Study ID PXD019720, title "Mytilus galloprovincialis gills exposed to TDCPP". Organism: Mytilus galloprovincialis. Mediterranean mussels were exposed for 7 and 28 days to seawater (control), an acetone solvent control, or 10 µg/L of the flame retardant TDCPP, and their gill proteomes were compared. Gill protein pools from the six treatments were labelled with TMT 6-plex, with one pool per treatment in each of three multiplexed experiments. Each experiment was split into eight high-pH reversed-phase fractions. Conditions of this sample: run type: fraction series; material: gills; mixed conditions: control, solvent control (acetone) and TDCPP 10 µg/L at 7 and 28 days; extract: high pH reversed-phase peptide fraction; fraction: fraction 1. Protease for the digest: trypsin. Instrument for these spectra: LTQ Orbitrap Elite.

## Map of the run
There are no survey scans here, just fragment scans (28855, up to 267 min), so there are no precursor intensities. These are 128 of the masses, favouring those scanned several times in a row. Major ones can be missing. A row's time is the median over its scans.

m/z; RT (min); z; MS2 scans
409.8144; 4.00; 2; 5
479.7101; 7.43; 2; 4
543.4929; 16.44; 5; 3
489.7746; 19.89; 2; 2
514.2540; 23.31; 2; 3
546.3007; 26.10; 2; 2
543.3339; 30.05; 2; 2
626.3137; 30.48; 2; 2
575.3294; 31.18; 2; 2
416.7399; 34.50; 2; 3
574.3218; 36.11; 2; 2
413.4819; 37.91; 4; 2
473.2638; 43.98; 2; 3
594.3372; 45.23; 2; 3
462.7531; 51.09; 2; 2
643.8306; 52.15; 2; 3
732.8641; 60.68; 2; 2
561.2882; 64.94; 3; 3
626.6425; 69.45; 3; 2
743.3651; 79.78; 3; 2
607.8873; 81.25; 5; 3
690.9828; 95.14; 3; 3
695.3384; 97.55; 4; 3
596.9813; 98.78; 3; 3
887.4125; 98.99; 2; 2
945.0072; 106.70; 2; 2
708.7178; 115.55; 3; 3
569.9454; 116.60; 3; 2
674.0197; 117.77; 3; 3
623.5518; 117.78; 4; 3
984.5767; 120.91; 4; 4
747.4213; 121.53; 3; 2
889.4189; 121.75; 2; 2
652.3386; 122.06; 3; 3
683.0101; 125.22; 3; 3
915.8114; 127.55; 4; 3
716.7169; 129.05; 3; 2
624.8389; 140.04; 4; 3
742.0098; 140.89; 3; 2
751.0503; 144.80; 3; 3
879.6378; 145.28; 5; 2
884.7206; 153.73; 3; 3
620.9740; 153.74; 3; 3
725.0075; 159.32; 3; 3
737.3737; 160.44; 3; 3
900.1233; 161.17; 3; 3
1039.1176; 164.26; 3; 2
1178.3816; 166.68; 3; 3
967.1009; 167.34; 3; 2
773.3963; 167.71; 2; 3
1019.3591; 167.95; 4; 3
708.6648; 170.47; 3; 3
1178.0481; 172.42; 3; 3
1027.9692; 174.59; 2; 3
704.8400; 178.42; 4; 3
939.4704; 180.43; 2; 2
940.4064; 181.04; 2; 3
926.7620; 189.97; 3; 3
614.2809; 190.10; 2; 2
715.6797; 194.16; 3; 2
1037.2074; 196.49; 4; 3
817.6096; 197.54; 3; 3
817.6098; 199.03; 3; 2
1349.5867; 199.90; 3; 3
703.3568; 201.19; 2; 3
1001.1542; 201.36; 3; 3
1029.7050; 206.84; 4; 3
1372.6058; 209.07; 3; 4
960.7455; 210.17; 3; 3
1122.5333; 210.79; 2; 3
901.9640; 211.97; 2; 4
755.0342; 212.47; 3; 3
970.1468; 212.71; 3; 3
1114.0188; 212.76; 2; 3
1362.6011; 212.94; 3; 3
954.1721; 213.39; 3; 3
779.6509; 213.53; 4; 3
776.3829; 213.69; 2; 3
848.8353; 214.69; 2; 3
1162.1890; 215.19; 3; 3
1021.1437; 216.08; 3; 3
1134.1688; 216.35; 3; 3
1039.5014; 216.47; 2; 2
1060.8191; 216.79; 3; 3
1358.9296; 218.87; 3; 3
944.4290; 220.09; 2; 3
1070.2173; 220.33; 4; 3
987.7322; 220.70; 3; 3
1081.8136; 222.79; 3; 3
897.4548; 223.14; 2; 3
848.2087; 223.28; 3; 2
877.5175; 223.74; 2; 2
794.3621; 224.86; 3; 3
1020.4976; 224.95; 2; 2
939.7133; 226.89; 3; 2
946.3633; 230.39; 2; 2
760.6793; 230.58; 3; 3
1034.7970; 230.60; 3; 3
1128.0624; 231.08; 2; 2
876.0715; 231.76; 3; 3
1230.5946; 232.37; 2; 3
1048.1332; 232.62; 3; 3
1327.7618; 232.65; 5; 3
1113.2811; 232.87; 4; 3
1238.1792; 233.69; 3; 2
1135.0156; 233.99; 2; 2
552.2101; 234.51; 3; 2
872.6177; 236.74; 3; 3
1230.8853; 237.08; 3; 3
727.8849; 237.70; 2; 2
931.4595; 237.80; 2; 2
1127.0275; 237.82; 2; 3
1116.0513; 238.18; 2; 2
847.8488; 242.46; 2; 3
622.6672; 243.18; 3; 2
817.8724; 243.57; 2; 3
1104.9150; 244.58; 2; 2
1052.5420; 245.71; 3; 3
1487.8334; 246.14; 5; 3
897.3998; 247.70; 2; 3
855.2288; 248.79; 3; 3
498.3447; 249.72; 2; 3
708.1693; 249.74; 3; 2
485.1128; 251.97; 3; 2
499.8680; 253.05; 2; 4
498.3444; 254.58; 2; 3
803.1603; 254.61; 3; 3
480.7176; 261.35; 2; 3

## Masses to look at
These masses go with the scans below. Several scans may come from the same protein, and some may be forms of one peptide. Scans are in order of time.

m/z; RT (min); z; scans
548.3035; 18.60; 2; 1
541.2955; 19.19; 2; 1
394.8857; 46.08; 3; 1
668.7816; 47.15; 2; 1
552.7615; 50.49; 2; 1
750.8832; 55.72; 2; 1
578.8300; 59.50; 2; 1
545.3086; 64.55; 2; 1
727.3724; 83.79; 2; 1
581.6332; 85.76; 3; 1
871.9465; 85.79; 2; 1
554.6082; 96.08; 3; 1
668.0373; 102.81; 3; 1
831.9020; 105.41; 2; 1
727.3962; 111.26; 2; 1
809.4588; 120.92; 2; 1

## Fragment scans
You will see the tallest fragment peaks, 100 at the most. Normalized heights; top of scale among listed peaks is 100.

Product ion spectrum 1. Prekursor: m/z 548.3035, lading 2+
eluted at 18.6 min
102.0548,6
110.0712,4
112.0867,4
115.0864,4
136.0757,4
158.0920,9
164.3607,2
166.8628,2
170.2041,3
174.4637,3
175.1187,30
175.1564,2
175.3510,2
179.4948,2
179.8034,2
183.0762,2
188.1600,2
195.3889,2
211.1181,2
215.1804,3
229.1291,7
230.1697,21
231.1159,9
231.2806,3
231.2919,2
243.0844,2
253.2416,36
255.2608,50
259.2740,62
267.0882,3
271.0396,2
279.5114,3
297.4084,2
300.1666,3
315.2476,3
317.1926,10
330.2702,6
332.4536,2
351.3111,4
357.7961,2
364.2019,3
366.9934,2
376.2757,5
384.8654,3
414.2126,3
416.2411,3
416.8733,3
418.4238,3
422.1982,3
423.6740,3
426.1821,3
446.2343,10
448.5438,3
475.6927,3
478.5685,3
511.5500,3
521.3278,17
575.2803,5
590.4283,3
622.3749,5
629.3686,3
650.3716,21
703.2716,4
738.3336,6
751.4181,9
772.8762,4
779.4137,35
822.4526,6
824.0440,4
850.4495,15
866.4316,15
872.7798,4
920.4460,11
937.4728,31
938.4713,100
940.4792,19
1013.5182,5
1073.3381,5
Putative peptide: K[TMT6plex]YEEAAR (85%) or other (15%)
From: Tropomyosin (P91958)
Labelled peaks: 102.0548 immonium E; 112.0867 immonium R-NH3; 136.0757 immonium Y; 158.0920 y(1)-NH3; 175.1187 y(1); 229.1291 y(2)-NH3; 230.1697 whole tag; 300.1666 y(3)-NH3; 317.1926 y(3); 330.2702 a(1); 446.2343 y(4); 521.3278 b(2); 575.2803 y(5); 622.3749 a(3); 650.3716 b(3); 738.3336 y(6); 751.4181 a(4); 779.4137 b(4); 822.4526 a(5); 850.4495 b(5)

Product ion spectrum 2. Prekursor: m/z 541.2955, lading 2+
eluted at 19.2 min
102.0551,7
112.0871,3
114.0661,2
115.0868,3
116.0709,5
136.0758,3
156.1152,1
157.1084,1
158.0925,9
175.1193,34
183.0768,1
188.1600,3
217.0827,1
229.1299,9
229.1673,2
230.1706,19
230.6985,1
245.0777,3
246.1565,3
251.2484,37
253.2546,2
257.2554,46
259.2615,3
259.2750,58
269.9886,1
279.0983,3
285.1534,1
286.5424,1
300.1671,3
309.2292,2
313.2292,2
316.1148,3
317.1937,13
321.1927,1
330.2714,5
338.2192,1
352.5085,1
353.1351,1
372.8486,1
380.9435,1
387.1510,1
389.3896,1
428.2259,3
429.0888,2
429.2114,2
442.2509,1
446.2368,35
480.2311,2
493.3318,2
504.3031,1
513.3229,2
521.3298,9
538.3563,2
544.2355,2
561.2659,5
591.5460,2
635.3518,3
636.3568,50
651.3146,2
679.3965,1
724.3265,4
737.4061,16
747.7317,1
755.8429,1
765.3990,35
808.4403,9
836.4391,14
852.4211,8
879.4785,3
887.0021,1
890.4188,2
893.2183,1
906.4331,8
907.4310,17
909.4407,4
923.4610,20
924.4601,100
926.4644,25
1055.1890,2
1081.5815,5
Putative peptide: K[TMT6plex]YDEAAR (85%) or [TMT6plex]-KYDEAAR (5%)
From: a variant or close relative of Tropomyosin (P91958)
Labelled peaks under the best match: 102.0551 immonium E; 112.0871 immonium R-NH3; 136.0758 immonium Y; 157.1084 y(1)-H2O; 158.0925 y(1)-NH3; 175.1193 y(1); 229.1299 y(2)-NH3; 230.1706 whole tag; 246.1565 y(2); 300.1671 y(3)-NH3; 316.1148 int(DEA); 317.1937 y(3); 330.2714 a(1); 387.1510 int(DEAA); 428.2259 y(4)-H2O; 429.2114 y(4)-NH3; 446.2368 y(4); 493.3318 a(2); 504.3031 b(2)-NH3; 521.3298 b(2); 544.2355 y(5)-NH3; 561.2659 y(5); 636.3568 b(3); 724.3265 y(6); 737.4061 a(4); 765.3990 b(4); 808.4403 a(5); 836.4391 b(5); 1081.5815 parent

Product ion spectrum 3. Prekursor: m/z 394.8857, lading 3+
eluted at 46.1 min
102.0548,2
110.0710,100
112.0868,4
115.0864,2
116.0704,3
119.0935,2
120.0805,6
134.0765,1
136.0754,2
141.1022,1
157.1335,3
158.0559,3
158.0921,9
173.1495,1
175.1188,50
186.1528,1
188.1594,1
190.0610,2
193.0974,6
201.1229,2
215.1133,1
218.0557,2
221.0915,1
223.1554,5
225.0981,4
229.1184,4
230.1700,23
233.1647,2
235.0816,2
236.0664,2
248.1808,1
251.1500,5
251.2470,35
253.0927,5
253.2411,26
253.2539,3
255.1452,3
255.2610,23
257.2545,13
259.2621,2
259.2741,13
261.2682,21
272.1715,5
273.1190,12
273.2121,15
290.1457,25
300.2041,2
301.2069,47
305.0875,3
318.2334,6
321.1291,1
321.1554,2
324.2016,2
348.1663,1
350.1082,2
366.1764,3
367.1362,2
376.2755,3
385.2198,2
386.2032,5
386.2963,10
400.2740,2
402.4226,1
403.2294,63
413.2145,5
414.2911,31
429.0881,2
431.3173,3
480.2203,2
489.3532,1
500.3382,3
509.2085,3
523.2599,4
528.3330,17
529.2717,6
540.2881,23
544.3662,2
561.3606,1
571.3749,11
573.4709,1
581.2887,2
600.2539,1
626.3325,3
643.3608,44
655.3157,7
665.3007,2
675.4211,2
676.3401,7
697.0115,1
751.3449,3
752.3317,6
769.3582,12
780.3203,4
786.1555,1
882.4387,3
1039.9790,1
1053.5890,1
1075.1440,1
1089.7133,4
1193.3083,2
Putative peptide: [TMT6plex]-AINDHLDR (99%)
From: B box-type domain-containing protein (MGAL_10B085314, A0A8B6GPE8)
Labelled peaks: 110.0710 immonium H; 112.0868 immonium R-NH3; 158.0921 y(1)-NH3; 175.1188 y(1); 201.1229 int(LD-CO); 223.1554 int(HL-CO); 225.0981 int(DH-CO); 229.1184 int(LD); 230.1700 whole tag; 251.1500 int(HL); 253.0927 int(DH); 273.1190 y(2)-NH3; 273.2121 a(1); 290.1457 y(2); 301.2069 b(1); 366.1764 int(DHL); 367.1362 int(NDH); 385.2198 y(3)-H2O; 386.2032 y(3)-NH3; 386.2963 a(2); 403.2294 y(3); 414.2911 b(2); 480.2203 int(INDH); 500.3382 a(3); 523.2599 y(4)-NH3; 528.3330 b(3); 540.2881 y(4); 626.3325 b(4)-NH3; 643.3608 b(4); 655.3157 y(5); 751.3449 y(6)-H2O; 752.3317 y(6)-NH3; 769.3582 y(6); 882.4387 y(7)

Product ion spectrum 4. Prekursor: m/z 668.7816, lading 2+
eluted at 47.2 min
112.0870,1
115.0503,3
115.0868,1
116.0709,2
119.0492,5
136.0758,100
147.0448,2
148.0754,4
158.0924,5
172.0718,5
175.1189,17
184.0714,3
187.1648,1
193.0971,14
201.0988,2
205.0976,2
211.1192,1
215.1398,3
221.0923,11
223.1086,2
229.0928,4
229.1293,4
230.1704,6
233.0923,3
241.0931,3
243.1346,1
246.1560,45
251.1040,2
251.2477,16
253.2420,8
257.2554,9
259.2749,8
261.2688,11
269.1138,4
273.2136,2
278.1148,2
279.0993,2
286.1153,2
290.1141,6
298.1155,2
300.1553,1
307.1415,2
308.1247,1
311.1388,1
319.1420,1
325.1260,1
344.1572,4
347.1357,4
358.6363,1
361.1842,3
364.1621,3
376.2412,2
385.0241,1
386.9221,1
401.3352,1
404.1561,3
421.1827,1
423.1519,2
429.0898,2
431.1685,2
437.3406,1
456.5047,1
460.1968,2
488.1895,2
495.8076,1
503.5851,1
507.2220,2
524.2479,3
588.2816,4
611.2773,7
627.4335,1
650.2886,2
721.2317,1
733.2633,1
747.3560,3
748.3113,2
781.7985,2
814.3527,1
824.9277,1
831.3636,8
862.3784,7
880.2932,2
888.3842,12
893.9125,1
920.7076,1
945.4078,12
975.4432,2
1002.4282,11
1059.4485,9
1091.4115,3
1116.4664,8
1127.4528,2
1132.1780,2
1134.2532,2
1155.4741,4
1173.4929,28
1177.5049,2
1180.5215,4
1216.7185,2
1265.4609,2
Putative peptide: YGGGGGGYGSYDAR (99%)
From: RNA-binding protein 4 (MGAL_10B084481, A0A8B6FIE8)
Labelled peaks: 112.0870 immonium R-NH3; 115.0503 int(GG); 136.0758 immonium Y; 158.0924 y(1)-NH3; 172.0718 int(GGG); 175.1189 y(1); 193.0971 a(2); 221.0923 b(2); 223.1086 int(SY-CO); 229.0928 int(GGGG); 229.1293 y(2)-NH3; 233.0923 int(SY-H2O); 246.1560 y(2); 251.1040 int(SY); 278.1148 b(3); 279.0993 int(YD); 290.1141 int(YGS-H2O); 308.1247 int(YGS); 344.1572 y(3)-NH3; 361.1842 y(3); 423.1519 int(GSYD); 431.1685 b(6)-H2O; 488.1895 b(7)-H2O; 507.2220 y(4)-NH3; 524.2479 y(4); 611.2773 y(5); 650.2886 y(6)-H2O; 831.3636 y(7); 888.3842 y(8); 945.4078 y(9); 1002.4282 y(10); 1059.4485 y(11); 1091.4115 b(12); 1116.4664 y(12); 1155.4741 y(13)-H2O; 1173.4929 y(13)

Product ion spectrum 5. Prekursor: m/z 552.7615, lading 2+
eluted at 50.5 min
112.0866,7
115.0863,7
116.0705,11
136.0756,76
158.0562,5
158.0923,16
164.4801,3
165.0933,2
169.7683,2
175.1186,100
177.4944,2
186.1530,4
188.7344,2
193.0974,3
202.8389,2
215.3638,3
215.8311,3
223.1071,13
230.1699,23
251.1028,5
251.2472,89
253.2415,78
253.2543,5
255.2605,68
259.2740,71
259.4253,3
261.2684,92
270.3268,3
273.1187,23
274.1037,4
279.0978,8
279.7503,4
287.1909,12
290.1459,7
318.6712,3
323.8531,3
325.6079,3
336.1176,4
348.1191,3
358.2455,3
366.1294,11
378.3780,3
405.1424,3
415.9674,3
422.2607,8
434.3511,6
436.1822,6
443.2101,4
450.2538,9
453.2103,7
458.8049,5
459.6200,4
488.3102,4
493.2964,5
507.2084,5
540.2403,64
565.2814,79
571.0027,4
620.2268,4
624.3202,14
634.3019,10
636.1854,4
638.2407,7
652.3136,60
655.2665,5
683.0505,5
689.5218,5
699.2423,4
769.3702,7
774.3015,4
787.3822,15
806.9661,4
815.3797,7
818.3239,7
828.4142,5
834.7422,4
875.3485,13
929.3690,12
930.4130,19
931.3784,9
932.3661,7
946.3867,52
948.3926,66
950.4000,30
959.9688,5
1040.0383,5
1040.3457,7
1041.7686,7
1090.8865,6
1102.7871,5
Putative peptide: [TMT6plex]-GYDSYDR (99%)
From: RNA-binding protein 4 (MGAL_10B084481, A0A8B6FIE8)
Labelled peaks: 112.0866 immonium R-NH3; 136.0756 immonium Y; 158.0923 y(1)-NH3; 175.1186 y(1); 230.1699 whole tag; 273.1187 y(2)-NH3; 287.1909 b(1); 290.1459 y(2); 348.1191 int(YDS-H2O); 366.1294 int(YDS); 422.2607 a(2); 436.1822 y(3)-NH3; 450.2538 b(2); 453.2103 y(3); 540.2403 y(4); 565.2814 b(3); 624.3202 a(4); 634.3019 b(4)-H2O; 638.2407 y(5)-NH3; 652.3136 b(4); 655.2665 y(5); 787.3822 a(5); 815.3797 b(5); 818.3239 y(6)

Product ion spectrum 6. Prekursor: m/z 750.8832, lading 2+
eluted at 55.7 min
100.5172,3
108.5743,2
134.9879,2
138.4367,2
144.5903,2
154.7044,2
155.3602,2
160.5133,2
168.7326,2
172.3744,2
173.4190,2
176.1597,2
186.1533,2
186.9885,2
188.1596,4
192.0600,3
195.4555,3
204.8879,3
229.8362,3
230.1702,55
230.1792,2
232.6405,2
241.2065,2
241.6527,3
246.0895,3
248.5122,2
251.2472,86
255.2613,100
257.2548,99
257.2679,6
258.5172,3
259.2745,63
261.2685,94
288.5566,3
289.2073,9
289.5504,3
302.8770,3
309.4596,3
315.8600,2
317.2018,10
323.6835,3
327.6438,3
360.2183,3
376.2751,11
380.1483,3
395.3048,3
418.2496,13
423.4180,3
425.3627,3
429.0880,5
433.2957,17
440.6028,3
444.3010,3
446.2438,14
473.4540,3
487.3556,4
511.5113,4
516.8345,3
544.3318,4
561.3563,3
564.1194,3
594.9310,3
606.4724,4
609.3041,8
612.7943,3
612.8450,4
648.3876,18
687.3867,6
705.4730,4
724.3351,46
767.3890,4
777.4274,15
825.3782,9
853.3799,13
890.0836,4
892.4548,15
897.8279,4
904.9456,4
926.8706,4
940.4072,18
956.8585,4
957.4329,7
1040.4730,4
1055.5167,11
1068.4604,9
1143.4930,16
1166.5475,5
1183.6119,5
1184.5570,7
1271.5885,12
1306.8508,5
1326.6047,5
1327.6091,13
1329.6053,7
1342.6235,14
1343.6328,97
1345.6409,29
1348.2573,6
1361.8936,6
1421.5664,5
Putative peptide: [TMT6plex]-SEYDESQGK[TMT6plex] (99%)
From: Uncharacterized protein (MGAL_10B024340, A0A8B6GCS6)
Labelled peaks: 230.1702 whole tag; 289.2073 a(1); 317.2018 b(1); 376.2751 y(1); 418.2496 a(2); 433.2957 y(2); 446.2438 b(2); 544.3318 y(3)-NH3; 561.3563 y(3); 609.3041 b(3); 648.3876 y(4); 724.3351 b(4); 777.4274 y(5); 825.3782 a(5); 853.3799 b(5); 892.4548 y(6); 940.4072 b(6); 1040.4730 a(7); 1055.5167 y(7); 1068.4604 b(7); 1166.5475 y(8)-H2O; 1184.5570 y(8)

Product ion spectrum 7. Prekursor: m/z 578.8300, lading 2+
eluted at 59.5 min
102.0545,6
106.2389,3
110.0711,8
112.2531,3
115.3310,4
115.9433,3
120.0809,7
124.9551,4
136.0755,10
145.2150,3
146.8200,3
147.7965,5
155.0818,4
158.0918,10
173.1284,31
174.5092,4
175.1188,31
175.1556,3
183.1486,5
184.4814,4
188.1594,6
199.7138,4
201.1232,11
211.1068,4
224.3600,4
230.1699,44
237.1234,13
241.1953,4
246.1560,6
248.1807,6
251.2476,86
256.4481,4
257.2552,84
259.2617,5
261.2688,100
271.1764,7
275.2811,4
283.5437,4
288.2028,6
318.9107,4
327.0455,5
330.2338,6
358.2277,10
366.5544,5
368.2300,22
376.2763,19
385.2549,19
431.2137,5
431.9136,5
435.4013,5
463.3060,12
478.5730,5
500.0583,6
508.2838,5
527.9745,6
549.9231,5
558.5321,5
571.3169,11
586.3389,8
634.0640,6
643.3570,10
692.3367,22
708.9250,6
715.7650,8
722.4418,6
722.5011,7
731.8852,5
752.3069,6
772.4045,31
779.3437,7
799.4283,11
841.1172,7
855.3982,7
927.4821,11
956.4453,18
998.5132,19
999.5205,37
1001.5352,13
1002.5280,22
Putative peptide: [TMT6plex]-QVEGEPLR (98%)
From: Triple functional domain protein (MGAL_10B015906, A0A8B6E029)
Labelled peaks: 102.0545 immonium E; 158.0918 y(1)-NH3; 175.1188 y(1); 230.1699 whole tag; 271.1764 y(2)-NH3; 288.2028 y(2); 330.2338 a(1); 358.2277 b(1); 368.2300 y(3)-NH3; 385.2549 y(3); 571.3169 y(5); 586.3389 b(3); 643.3570 b(4); 772.4045 b(5); 799.4283 y(7)

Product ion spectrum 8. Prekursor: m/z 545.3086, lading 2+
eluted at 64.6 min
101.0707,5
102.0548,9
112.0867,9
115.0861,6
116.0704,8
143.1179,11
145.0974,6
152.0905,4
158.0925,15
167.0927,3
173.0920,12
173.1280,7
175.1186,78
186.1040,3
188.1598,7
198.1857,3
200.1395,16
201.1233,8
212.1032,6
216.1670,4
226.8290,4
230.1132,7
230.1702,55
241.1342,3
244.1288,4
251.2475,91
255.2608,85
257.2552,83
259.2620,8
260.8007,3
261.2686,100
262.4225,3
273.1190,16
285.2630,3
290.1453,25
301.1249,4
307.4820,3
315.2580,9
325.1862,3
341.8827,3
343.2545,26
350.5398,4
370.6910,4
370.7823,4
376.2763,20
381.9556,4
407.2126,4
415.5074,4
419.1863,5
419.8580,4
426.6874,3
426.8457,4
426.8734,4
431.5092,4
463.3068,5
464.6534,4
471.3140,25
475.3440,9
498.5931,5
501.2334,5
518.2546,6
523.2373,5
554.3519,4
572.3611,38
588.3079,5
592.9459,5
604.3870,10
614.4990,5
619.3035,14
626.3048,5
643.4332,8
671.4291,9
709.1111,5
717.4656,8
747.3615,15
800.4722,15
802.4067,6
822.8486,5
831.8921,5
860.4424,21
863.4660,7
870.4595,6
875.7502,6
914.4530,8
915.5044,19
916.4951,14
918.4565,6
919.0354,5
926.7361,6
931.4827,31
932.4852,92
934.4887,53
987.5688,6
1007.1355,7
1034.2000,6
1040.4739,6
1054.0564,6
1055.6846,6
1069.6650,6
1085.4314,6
Putative peptide: [TMT6plex]-LQTVEDR (99%)
From: Protein phosphatase inhibitor 2 (MGAL_10B050903, A0A8B6HFA5)
Labelled peaks: 101.0707 immonium Q; 102.0548 immonium E; 112.0867 immonium R-NH3; 158.0925 y(1)-NH3; 175.1186 y(1); 230.1702 whole tag; 273.1190 y(2)-NH3; 290.1453 y(2); 315.2580 a(1); 343.2545 b(1); 419.1863 y(3); 471.3140 b(2); 501.2334 y(4)-NH3; 518.2546 y(4); 554.3519 b(3)-H2O; 572.3611 b(3); 619.3035 y(5); 643.4332 a(4); 671.4291 b(4); 747.3615 y(6); 800.4722 b(5); 915.5044 b(6)

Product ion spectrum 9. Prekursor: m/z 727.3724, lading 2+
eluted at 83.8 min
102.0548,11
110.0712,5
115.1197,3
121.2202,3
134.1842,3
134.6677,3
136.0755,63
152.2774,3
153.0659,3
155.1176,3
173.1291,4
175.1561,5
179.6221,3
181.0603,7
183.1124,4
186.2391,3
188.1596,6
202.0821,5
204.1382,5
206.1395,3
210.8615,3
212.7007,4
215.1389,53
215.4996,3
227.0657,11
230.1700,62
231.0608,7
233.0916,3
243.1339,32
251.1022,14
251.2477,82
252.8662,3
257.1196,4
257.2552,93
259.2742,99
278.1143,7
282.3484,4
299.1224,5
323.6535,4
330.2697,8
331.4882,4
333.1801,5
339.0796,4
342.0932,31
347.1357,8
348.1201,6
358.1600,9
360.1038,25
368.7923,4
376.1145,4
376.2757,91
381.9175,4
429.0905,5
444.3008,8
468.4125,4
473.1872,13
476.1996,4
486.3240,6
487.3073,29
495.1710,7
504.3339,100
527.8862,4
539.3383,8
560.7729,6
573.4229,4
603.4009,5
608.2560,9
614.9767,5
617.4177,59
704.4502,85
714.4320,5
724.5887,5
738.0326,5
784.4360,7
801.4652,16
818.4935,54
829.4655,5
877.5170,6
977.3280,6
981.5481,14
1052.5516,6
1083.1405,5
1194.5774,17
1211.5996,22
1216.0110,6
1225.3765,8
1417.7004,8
Putative peptide: IEDDYNSLQK[TMT6plex] (99%)
From: Tropomyosin (P91958)
Labelled peaks: 102.0548 immonium E; 136.0755 immonium Y; 202.0821 int(NS); 215.1389 a(2); 230.1700 whole tag; 231.0608 int(DD); 243.1339 b(2); 278.1143 int(YN); 342.0932 int(EDD-H2O); 358.1600 b(3); 360.1038 int(EDD); 376.2757 y(1); 473.1872 b(4); 486.3240 y(2)-H2O; 487.3073 y(2)-NH3; 504.3339 y(2); 617.4177 y(3); 704.4502 y(4); 801.4652 y(5)-NH3; 818.4935 y(5); 981.5481 y(6); 1194.5774 y(8)-NH3; 1211.5996 y(8)

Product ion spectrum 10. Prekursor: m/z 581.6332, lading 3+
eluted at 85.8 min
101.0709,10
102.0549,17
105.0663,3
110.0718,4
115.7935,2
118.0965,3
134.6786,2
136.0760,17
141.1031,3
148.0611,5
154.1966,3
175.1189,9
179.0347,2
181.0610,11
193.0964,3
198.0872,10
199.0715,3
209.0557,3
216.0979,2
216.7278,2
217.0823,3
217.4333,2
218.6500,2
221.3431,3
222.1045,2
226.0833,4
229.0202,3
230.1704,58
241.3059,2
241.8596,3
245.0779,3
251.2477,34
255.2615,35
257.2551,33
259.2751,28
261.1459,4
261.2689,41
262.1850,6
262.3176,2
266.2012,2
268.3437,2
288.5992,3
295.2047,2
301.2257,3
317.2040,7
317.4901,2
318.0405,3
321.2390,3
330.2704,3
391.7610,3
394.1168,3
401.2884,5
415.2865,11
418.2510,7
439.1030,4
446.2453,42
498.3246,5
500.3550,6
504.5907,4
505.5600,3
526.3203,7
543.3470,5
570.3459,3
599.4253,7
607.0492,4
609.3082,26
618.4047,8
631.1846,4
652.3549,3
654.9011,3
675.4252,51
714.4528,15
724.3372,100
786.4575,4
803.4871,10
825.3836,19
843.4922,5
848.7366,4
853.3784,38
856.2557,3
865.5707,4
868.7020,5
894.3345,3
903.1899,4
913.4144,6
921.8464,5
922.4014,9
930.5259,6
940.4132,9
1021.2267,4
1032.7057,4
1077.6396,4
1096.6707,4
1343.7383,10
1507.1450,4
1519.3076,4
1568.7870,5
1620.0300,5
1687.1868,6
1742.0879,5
Relative to scan 6, the neutral mass is about 242.13 Da heavier. Recurring here: scan 6's b(1), b(2), b(3), b(4), b(5) and b(6). Shifted by that mass: that scan's y(1) to 618.4047 (y(3) here), y(2) to 675.4252 (y(4) here), y(3) to 803.4871 (y(5) here).
Putative peptide: [TMT6plex]-SEYDESQGK[TMT6plex]LE (99%)
From: Uncharacterized protein (MGAL_10B024340, A0A8B6GCS6)
Labelled peaks: 101.0709 immonium Q; 102.0549 immonium E; 136.0760 immonium Y; 148.0611 y(1); 230.1704 whole tag; 261.1459 y(2); 317.2040 b(1); 418.2510 a(2); 446.2453 b(2); 543.3470 int(QGK[TMT6plex]); 609.3082 b(3); 618.4047 y(3); 675.4252 y(4); 724.3372 b(4); 786.4575 y(5)-NH3; 803.4871 y(5); 825.3836 a(5); 853.3784 b(5); 922.4014 b(6)-H2O; 940.4132 b(6)

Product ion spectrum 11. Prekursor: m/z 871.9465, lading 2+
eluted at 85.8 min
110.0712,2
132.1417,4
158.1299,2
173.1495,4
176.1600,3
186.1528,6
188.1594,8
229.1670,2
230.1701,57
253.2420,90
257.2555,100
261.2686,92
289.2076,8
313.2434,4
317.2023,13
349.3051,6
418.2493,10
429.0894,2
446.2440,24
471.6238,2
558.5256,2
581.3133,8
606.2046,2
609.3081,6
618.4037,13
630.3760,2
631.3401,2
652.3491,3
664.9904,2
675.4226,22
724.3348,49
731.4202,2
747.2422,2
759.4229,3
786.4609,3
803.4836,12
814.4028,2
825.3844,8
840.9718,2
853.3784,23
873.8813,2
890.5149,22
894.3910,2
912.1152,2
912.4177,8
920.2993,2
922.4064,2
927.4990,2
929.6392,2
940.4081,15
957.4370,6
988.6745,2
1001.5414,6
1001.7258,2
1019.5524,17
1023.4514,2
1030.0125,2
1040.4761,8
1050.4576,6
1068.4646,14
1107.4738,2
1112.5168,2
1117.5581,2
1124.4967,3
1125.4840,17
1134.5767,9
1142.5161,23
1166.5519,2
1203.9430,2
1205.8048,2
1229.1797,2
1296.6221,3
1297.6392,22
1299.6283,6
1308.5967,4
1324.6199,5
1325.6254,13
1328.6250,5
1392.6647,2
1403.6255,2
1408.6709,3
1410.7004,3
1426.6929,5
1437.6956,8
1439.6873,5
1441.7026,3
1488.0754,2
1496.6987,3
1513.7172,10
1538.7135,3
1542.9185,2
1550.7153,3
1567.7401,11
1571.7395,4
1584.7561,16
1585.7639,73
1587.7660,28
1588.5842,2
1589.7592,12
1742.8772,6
The same neutral mass as scan 10, at another charge and at about the same time. Shared peaks include scan 10's b(2), b(3), b(4), b(5), b(6), y(3), y(4) and y(5).
Putative peptide: [TMT6plex]-SEYDESQGK[TMT6plex]LE (99%)
From: Uncharacterized protein (MGAL_10B024340, A0A8B6GCS6)
Labelled peaks: 230.1701 whole tag; 289.2076 a(1); 317.2023 b(1); 418.2493 a(2); 446.2440 b(2); 581.3133 a(3); 609.3081 b(3); 618.4037 y(3); 630.3760 int(SQGK[TMT6plex]); 675.4226 y(4); 724.3348 b(4); 786.4609 y(5)-NH3; 803.4836 y(5); 825.3844 a(5); 853.3784 b(5); 890.5149 y(6); 912.4177 a(6); 922.4064 b(6)-H2O; 940.4081 b(6); 1001.5414 y(7)-H2O; 1019.5524 y(7); 1040.4761 a(7); 1050.4576 b(7)-H2O; 1068.4646 b(7); 1107.4738 b(8)-H2O; 1117.5581 y(8)-NH3; 1125.4840 b(8); 1134.5767 y(8); 1297.6392 y(9); 1408.6709 y(10)-H2O; 1426.6929 y(10); 1742.8772 parent

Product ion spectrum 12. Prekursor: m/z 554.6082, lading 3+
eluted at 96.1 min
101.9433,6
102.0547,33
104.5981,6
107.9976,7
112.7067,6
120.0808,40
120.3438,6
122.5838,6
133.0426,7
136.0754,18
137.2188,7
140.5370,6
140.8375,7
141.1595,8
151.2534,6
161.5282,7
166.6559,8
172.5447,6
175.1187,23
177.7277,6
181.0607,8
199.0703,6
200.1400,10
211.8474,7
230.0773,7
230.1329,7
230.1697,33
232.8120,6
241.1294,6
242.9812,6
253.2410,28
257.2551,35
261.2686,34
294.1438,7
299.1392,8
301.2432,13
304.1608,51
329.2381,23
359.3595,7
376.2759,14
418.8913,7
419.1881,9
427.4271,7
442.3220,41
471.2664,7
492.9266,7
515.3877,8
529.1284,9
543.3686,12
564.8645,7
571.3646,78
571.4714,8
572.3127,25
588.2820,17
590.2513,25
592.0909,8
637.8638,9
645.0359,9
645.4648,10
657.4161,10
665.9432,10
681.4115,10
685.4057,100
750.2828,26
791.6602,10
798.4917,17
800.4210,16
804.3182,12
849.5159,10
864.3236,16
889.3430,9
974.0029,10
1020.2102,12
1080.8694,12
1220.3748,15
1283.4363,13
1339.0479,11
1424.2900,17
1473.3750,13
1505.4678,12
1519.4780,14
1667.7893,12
Putative peptide: [TMT6plex]-VLENLNC[Carbamidomethyl]GNDER (99%)
From: Tropomyosin (P91958)
Labelled peaks: 102.0547 immonium E; 133.0426 immonium C(cam); 175.1187 y(1); 230.1697 whole tag; 301.2432 a(1); 304.1608 y(2); 329.2381 b(1); 419.1881 y(3); 442.3220 b(2); 543.3686 a(3); 571.3646 b(3); 590.2513 y(5); 657.4161 a(4); 685.4057 b(4); 750.2828 y(6); 798.4917 b(5); 864.3236 y(7)

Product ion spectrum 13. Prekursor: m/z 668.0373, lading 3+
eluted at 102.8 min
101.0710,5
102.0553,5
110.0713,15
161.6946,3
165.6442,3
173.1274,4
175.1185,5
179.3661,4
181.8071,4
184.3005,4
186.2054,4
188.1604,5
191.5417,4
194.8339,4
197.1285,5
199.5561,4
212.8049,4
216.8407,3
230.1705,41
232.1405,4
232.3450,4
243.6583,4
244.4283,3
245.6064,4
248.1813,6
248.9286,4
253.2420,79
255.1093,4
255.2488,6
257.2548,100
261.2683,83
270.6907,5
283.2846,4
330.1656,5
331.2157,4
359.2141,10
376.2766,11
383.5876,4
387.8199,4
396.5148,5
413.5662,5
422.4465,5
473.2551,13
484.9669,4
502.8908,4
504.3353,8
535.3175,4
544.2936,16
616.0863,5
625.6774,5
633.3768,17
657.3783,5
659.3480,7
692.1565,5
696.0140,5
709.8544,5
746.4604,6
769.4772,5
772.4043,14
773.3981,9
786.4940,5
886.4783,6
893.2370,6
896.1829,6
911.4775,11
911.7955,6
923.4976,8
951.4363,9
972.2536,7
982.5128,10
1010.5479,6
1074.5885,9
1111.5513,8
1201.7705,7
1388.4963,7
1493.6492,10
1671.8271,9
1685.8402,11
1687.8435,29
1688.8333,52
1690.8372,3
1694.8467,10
Putative peptide: [TMT6plex]-ENALDRAEQLEQK[TMT6plex] (99%)
From: Tropomyosin (P91958)
Labelled peaks: 101.0710 immonium Q; 102.0553 immonium E; 230.1705 whole tag; 331.2157 a(1); 359.2141 b(1); 376.2766 y(1); 473.2551 b(2); 504.3353 y(2); 544.2936 b(3); 633.3768 y(3); 657.3783 b(4); 746.4604 y(4); 772.4043 b(5); 911.4775 b(6)-NH3; 982.5128 b(7)-NH3; 1111.5513 b(8)-NH3

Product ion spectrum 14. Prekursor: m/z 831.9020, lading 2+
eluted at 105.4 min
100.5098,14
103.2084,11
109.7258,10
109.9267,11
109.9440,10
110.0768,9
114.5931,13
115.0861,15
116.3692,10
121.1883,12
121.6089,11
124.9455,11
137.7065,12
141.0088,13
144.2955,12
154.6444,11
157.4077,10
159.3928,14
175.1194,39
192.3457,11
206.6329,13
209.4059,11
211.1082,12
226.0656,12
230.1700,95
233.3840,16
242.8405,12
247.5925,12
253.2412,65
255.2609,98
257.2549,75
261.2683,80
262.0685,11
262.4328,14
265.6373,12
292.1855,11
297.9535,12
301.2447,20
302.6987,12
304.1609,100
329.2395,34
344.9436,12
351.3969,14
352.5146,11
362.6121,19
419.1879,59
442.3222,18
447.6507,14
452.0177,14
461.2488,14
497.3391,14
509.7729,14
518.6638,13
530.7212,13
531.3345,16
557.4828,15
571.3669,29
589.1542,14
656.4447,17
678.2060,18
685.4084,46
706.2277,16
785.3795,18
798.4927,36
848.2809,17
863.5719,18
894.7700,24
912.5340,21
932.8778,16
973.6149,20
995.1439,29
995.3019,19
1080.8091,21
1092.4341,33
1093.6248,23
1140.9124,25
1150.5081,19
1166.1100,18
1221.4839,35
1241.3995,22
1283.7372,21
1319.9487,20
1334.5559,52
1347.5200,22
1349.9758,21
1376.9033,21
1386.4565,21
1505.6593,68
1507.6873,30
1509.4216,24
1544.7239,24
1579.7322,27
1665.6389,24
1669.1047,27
Compared with scan 12, the neutral mass is about 0.99 Da heavier. Shared peaks include scan 12's b(1), b(2), b(3), b(4), b(5), y(1), y(2) and y(3).
Putative peptide: [TMT6plex]-VLENLNC[Carbamidomethyl]GN[Deamidated]DER (99%)
From: Tropomyosin (P91958)
Labelled peaks: 175.1194 y(1); 230.1700 whole tag; 301.2447 a(1); 304.1609 y(2); 329.2395 b(1); 419.1879 y(3); 442.3222 b(2); 571.3669 b(3); 685.4084 b(4); 798.4927 b(5); 848.2809 y(7)-NH3; 912.5340 b(6); 1092.4341 y(9); 1221.4839 y(10); 1334.5559 y(11)

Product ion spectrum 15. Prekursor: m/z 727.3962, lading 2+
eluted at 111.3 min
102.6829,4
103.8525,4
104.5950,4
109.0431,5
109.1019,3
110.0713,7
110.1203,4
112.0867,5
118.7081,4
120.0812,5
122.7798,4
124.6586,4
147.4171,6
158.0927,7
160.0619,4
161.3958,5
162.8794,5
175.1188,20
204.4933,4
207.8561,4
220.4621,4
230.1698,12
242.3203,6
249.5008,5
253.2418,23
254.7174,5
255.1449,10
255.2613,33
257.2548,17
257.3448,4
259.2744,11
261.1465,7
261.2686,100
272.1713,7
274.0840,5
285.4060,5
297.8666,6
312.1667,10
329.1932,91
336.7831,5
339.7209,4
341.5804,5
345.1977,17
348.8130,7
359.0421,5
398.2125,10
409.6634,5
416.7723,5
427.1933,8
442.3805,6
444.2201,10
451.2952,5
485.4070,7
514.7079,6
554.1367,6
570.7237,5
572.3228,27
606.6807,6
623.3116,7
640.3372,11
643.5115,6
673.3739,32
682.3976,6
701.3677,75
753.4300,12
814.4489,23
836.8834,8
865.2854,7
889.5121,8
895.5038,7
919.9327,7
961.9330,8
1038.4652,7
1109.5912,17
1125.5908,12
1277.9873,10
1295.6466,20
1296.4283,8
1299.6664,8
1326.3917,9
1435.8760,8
Putative peptide: [TMT6plex]-DLNEIPVN[Deamidated]GPR (99%)
From: Uncharacterized protein (MGAL_10B064201, A0A8B6GK39)
Labelled peaks: 112.0867 immonium R-NH3; 158.0927 y(1)-NH3; 175.1188 y(1); 230.1698 whole tag; 255.1449 y(2)-NH3; 272.1713 y(2); 312.1667 y(3)-NH3; 329.1932 y(3); 345.1977 b(1); 427.1933 y(4)-NH3; 444.2201 y(4); 572.3228 b(3); 623.3116 y(6)-NH3; 640.3372 y(6); 673.3739 a(4); 701.3677 b(4); 753.4300 y(7); 814.4489 b(5); 1109.5912 y(10); 1125.5908 b(8)

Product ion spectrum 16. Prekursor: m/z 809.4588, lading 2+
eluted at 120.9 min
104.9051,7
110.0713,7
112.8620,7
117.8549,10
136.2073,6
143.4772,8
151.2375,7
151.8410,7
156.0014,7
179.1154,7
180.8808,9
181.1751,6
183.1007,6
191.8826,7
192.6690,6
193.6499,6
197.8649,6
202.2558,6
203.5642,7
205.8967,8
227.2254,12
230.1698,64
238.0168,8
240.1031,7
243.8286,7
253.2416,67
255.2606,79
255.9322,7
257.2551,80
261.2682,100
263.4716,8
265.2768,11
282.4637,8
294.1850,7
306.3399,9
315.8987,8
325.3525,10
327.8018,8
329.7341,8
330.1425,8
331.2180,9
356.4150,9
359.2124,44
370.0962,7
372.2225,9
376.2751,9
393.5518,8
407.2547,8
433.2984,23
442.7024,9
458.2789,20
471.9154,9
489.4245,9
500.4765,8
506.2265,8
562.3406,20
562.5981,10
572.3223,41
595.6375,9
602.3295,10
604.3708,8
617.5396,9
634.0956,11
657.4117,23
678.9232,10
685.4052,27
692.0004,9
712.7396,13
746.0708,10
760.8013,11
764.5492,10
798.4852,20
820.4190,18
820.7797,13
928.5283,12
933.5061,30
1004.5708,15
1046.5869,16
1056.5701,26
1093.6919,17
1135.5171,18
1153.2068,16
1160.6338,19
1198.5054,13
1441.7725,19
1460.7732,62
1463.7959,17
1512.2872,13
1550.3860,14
Putative peptide: [TMT6plex]-EVNILEEEGK[TMT6plex] (99%)
From: Parvin (MGAL_10B016136, A0A8B6E2B2)
Labelled peaks: 230.1698 whole tag; 331.2180 a(1); 359.2124 b(1); 376.2751 y(1); 433.2984 y(2); 458.2789 b(2); 562.3406 y(3); 572.3223 b(3); 657.4117 a(4); 685.4052 b(4); 798.4852 b(5); 820.4190 y(5); 933.5061 y(6); 1046.5869 y(7); 1056.5701 b(7); 1160.6338 y(8)

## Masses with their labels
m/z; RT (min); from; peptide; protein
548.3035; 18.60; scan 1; K[TMT6plex]YEEAAR; Tropomyosin (P91958)
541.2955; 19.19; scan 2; K[TMT6plex]YDEAAR (site uncertain); a variant or close relative of Tropomyosin (P91958)
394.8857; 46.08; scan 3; [TMT6plex]-AINDHLDR; B box-type domain-containing protein (A0A8B6GPE8)
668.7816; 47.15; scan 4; YGGGGGGYGSYDAR; RNA-binding protein 4 (A0A8B6FIE8)
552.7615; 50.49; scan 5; [TMT6plex]-GYDSYDR; RNA-binding protein 4 (A0A8B6FIE8)
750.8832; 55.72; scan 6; [TMT6plex]-SEYDESQGK[TMT6plex]; Uncharacterized protein (A0A8B6GCS6)
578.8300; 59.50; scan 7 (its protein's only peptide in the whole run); [TMT6plex]-QVEGEPLR; Triple functional domain protein (A0A8B6E029) (rests on one peptide)
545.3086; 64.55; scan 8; [TMT6plex]-LQTVEDR; Protein phosphatase inhibitor 2 (A0A8B6HFA5)
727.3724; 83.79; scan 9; IEDDYNSLQK[TMT6plex]; Tropomyosin (P91958)
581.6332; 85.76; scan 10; [TMT6plex]-SEYDESQGK[TMT6plex]LE; Uncharacterized protein (A0A8B6GCS6)
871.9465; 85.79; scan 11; [TMT6plex]-SEYDESQGK[TMT6plex]LE; Uncharacterized protein (A0A8B6GCS6)
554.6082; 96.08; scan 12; [TMT6plex]-VLENLNC[Carbamidomethyl]GNDER; Tropomyosin (P91958)
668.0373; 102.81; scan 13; [TMT6plex]-ENALDRAEQLEQK[TMT6plex]; Tropomyosin (P91958)
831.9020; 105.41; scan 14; [TMT6plex]-VLENLNC[Carbamidomethyl]GN[Deamidated]DER; Tropomyosin (P91958)
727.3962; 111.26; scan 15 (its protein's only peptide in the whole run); [TMT6plex]-DLNEIPVN[Deamidated]GPR; Uncharacterized protein (A0A8B6GK39) (rests on one peptide)
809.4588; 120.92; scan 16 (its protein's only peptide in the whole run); [TMT6plex]-EVNILEEEGK[TMT6plex]; Parvin (A0A8B6E2B2) (rests on one peptide)

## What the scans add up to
- Scans 1, 2, 9, 12, 13 and 14: 5 peptides of Tropomyosin (P91958) or of its close relatives.
- Scans 4 and 5: 2 peptides of RNA-binding protein 4 (MGAL_10B084481, A0A8B6FIE8). These scans cover residues 151-157 and 169-182 of its 269 residues.
- Scans 6, 10 and 11: 2 peptides of Uncharacterized protein (MGAL_10B024340, A0A8B6GCS6). These scans cover residues 121-131 of its 132 residues.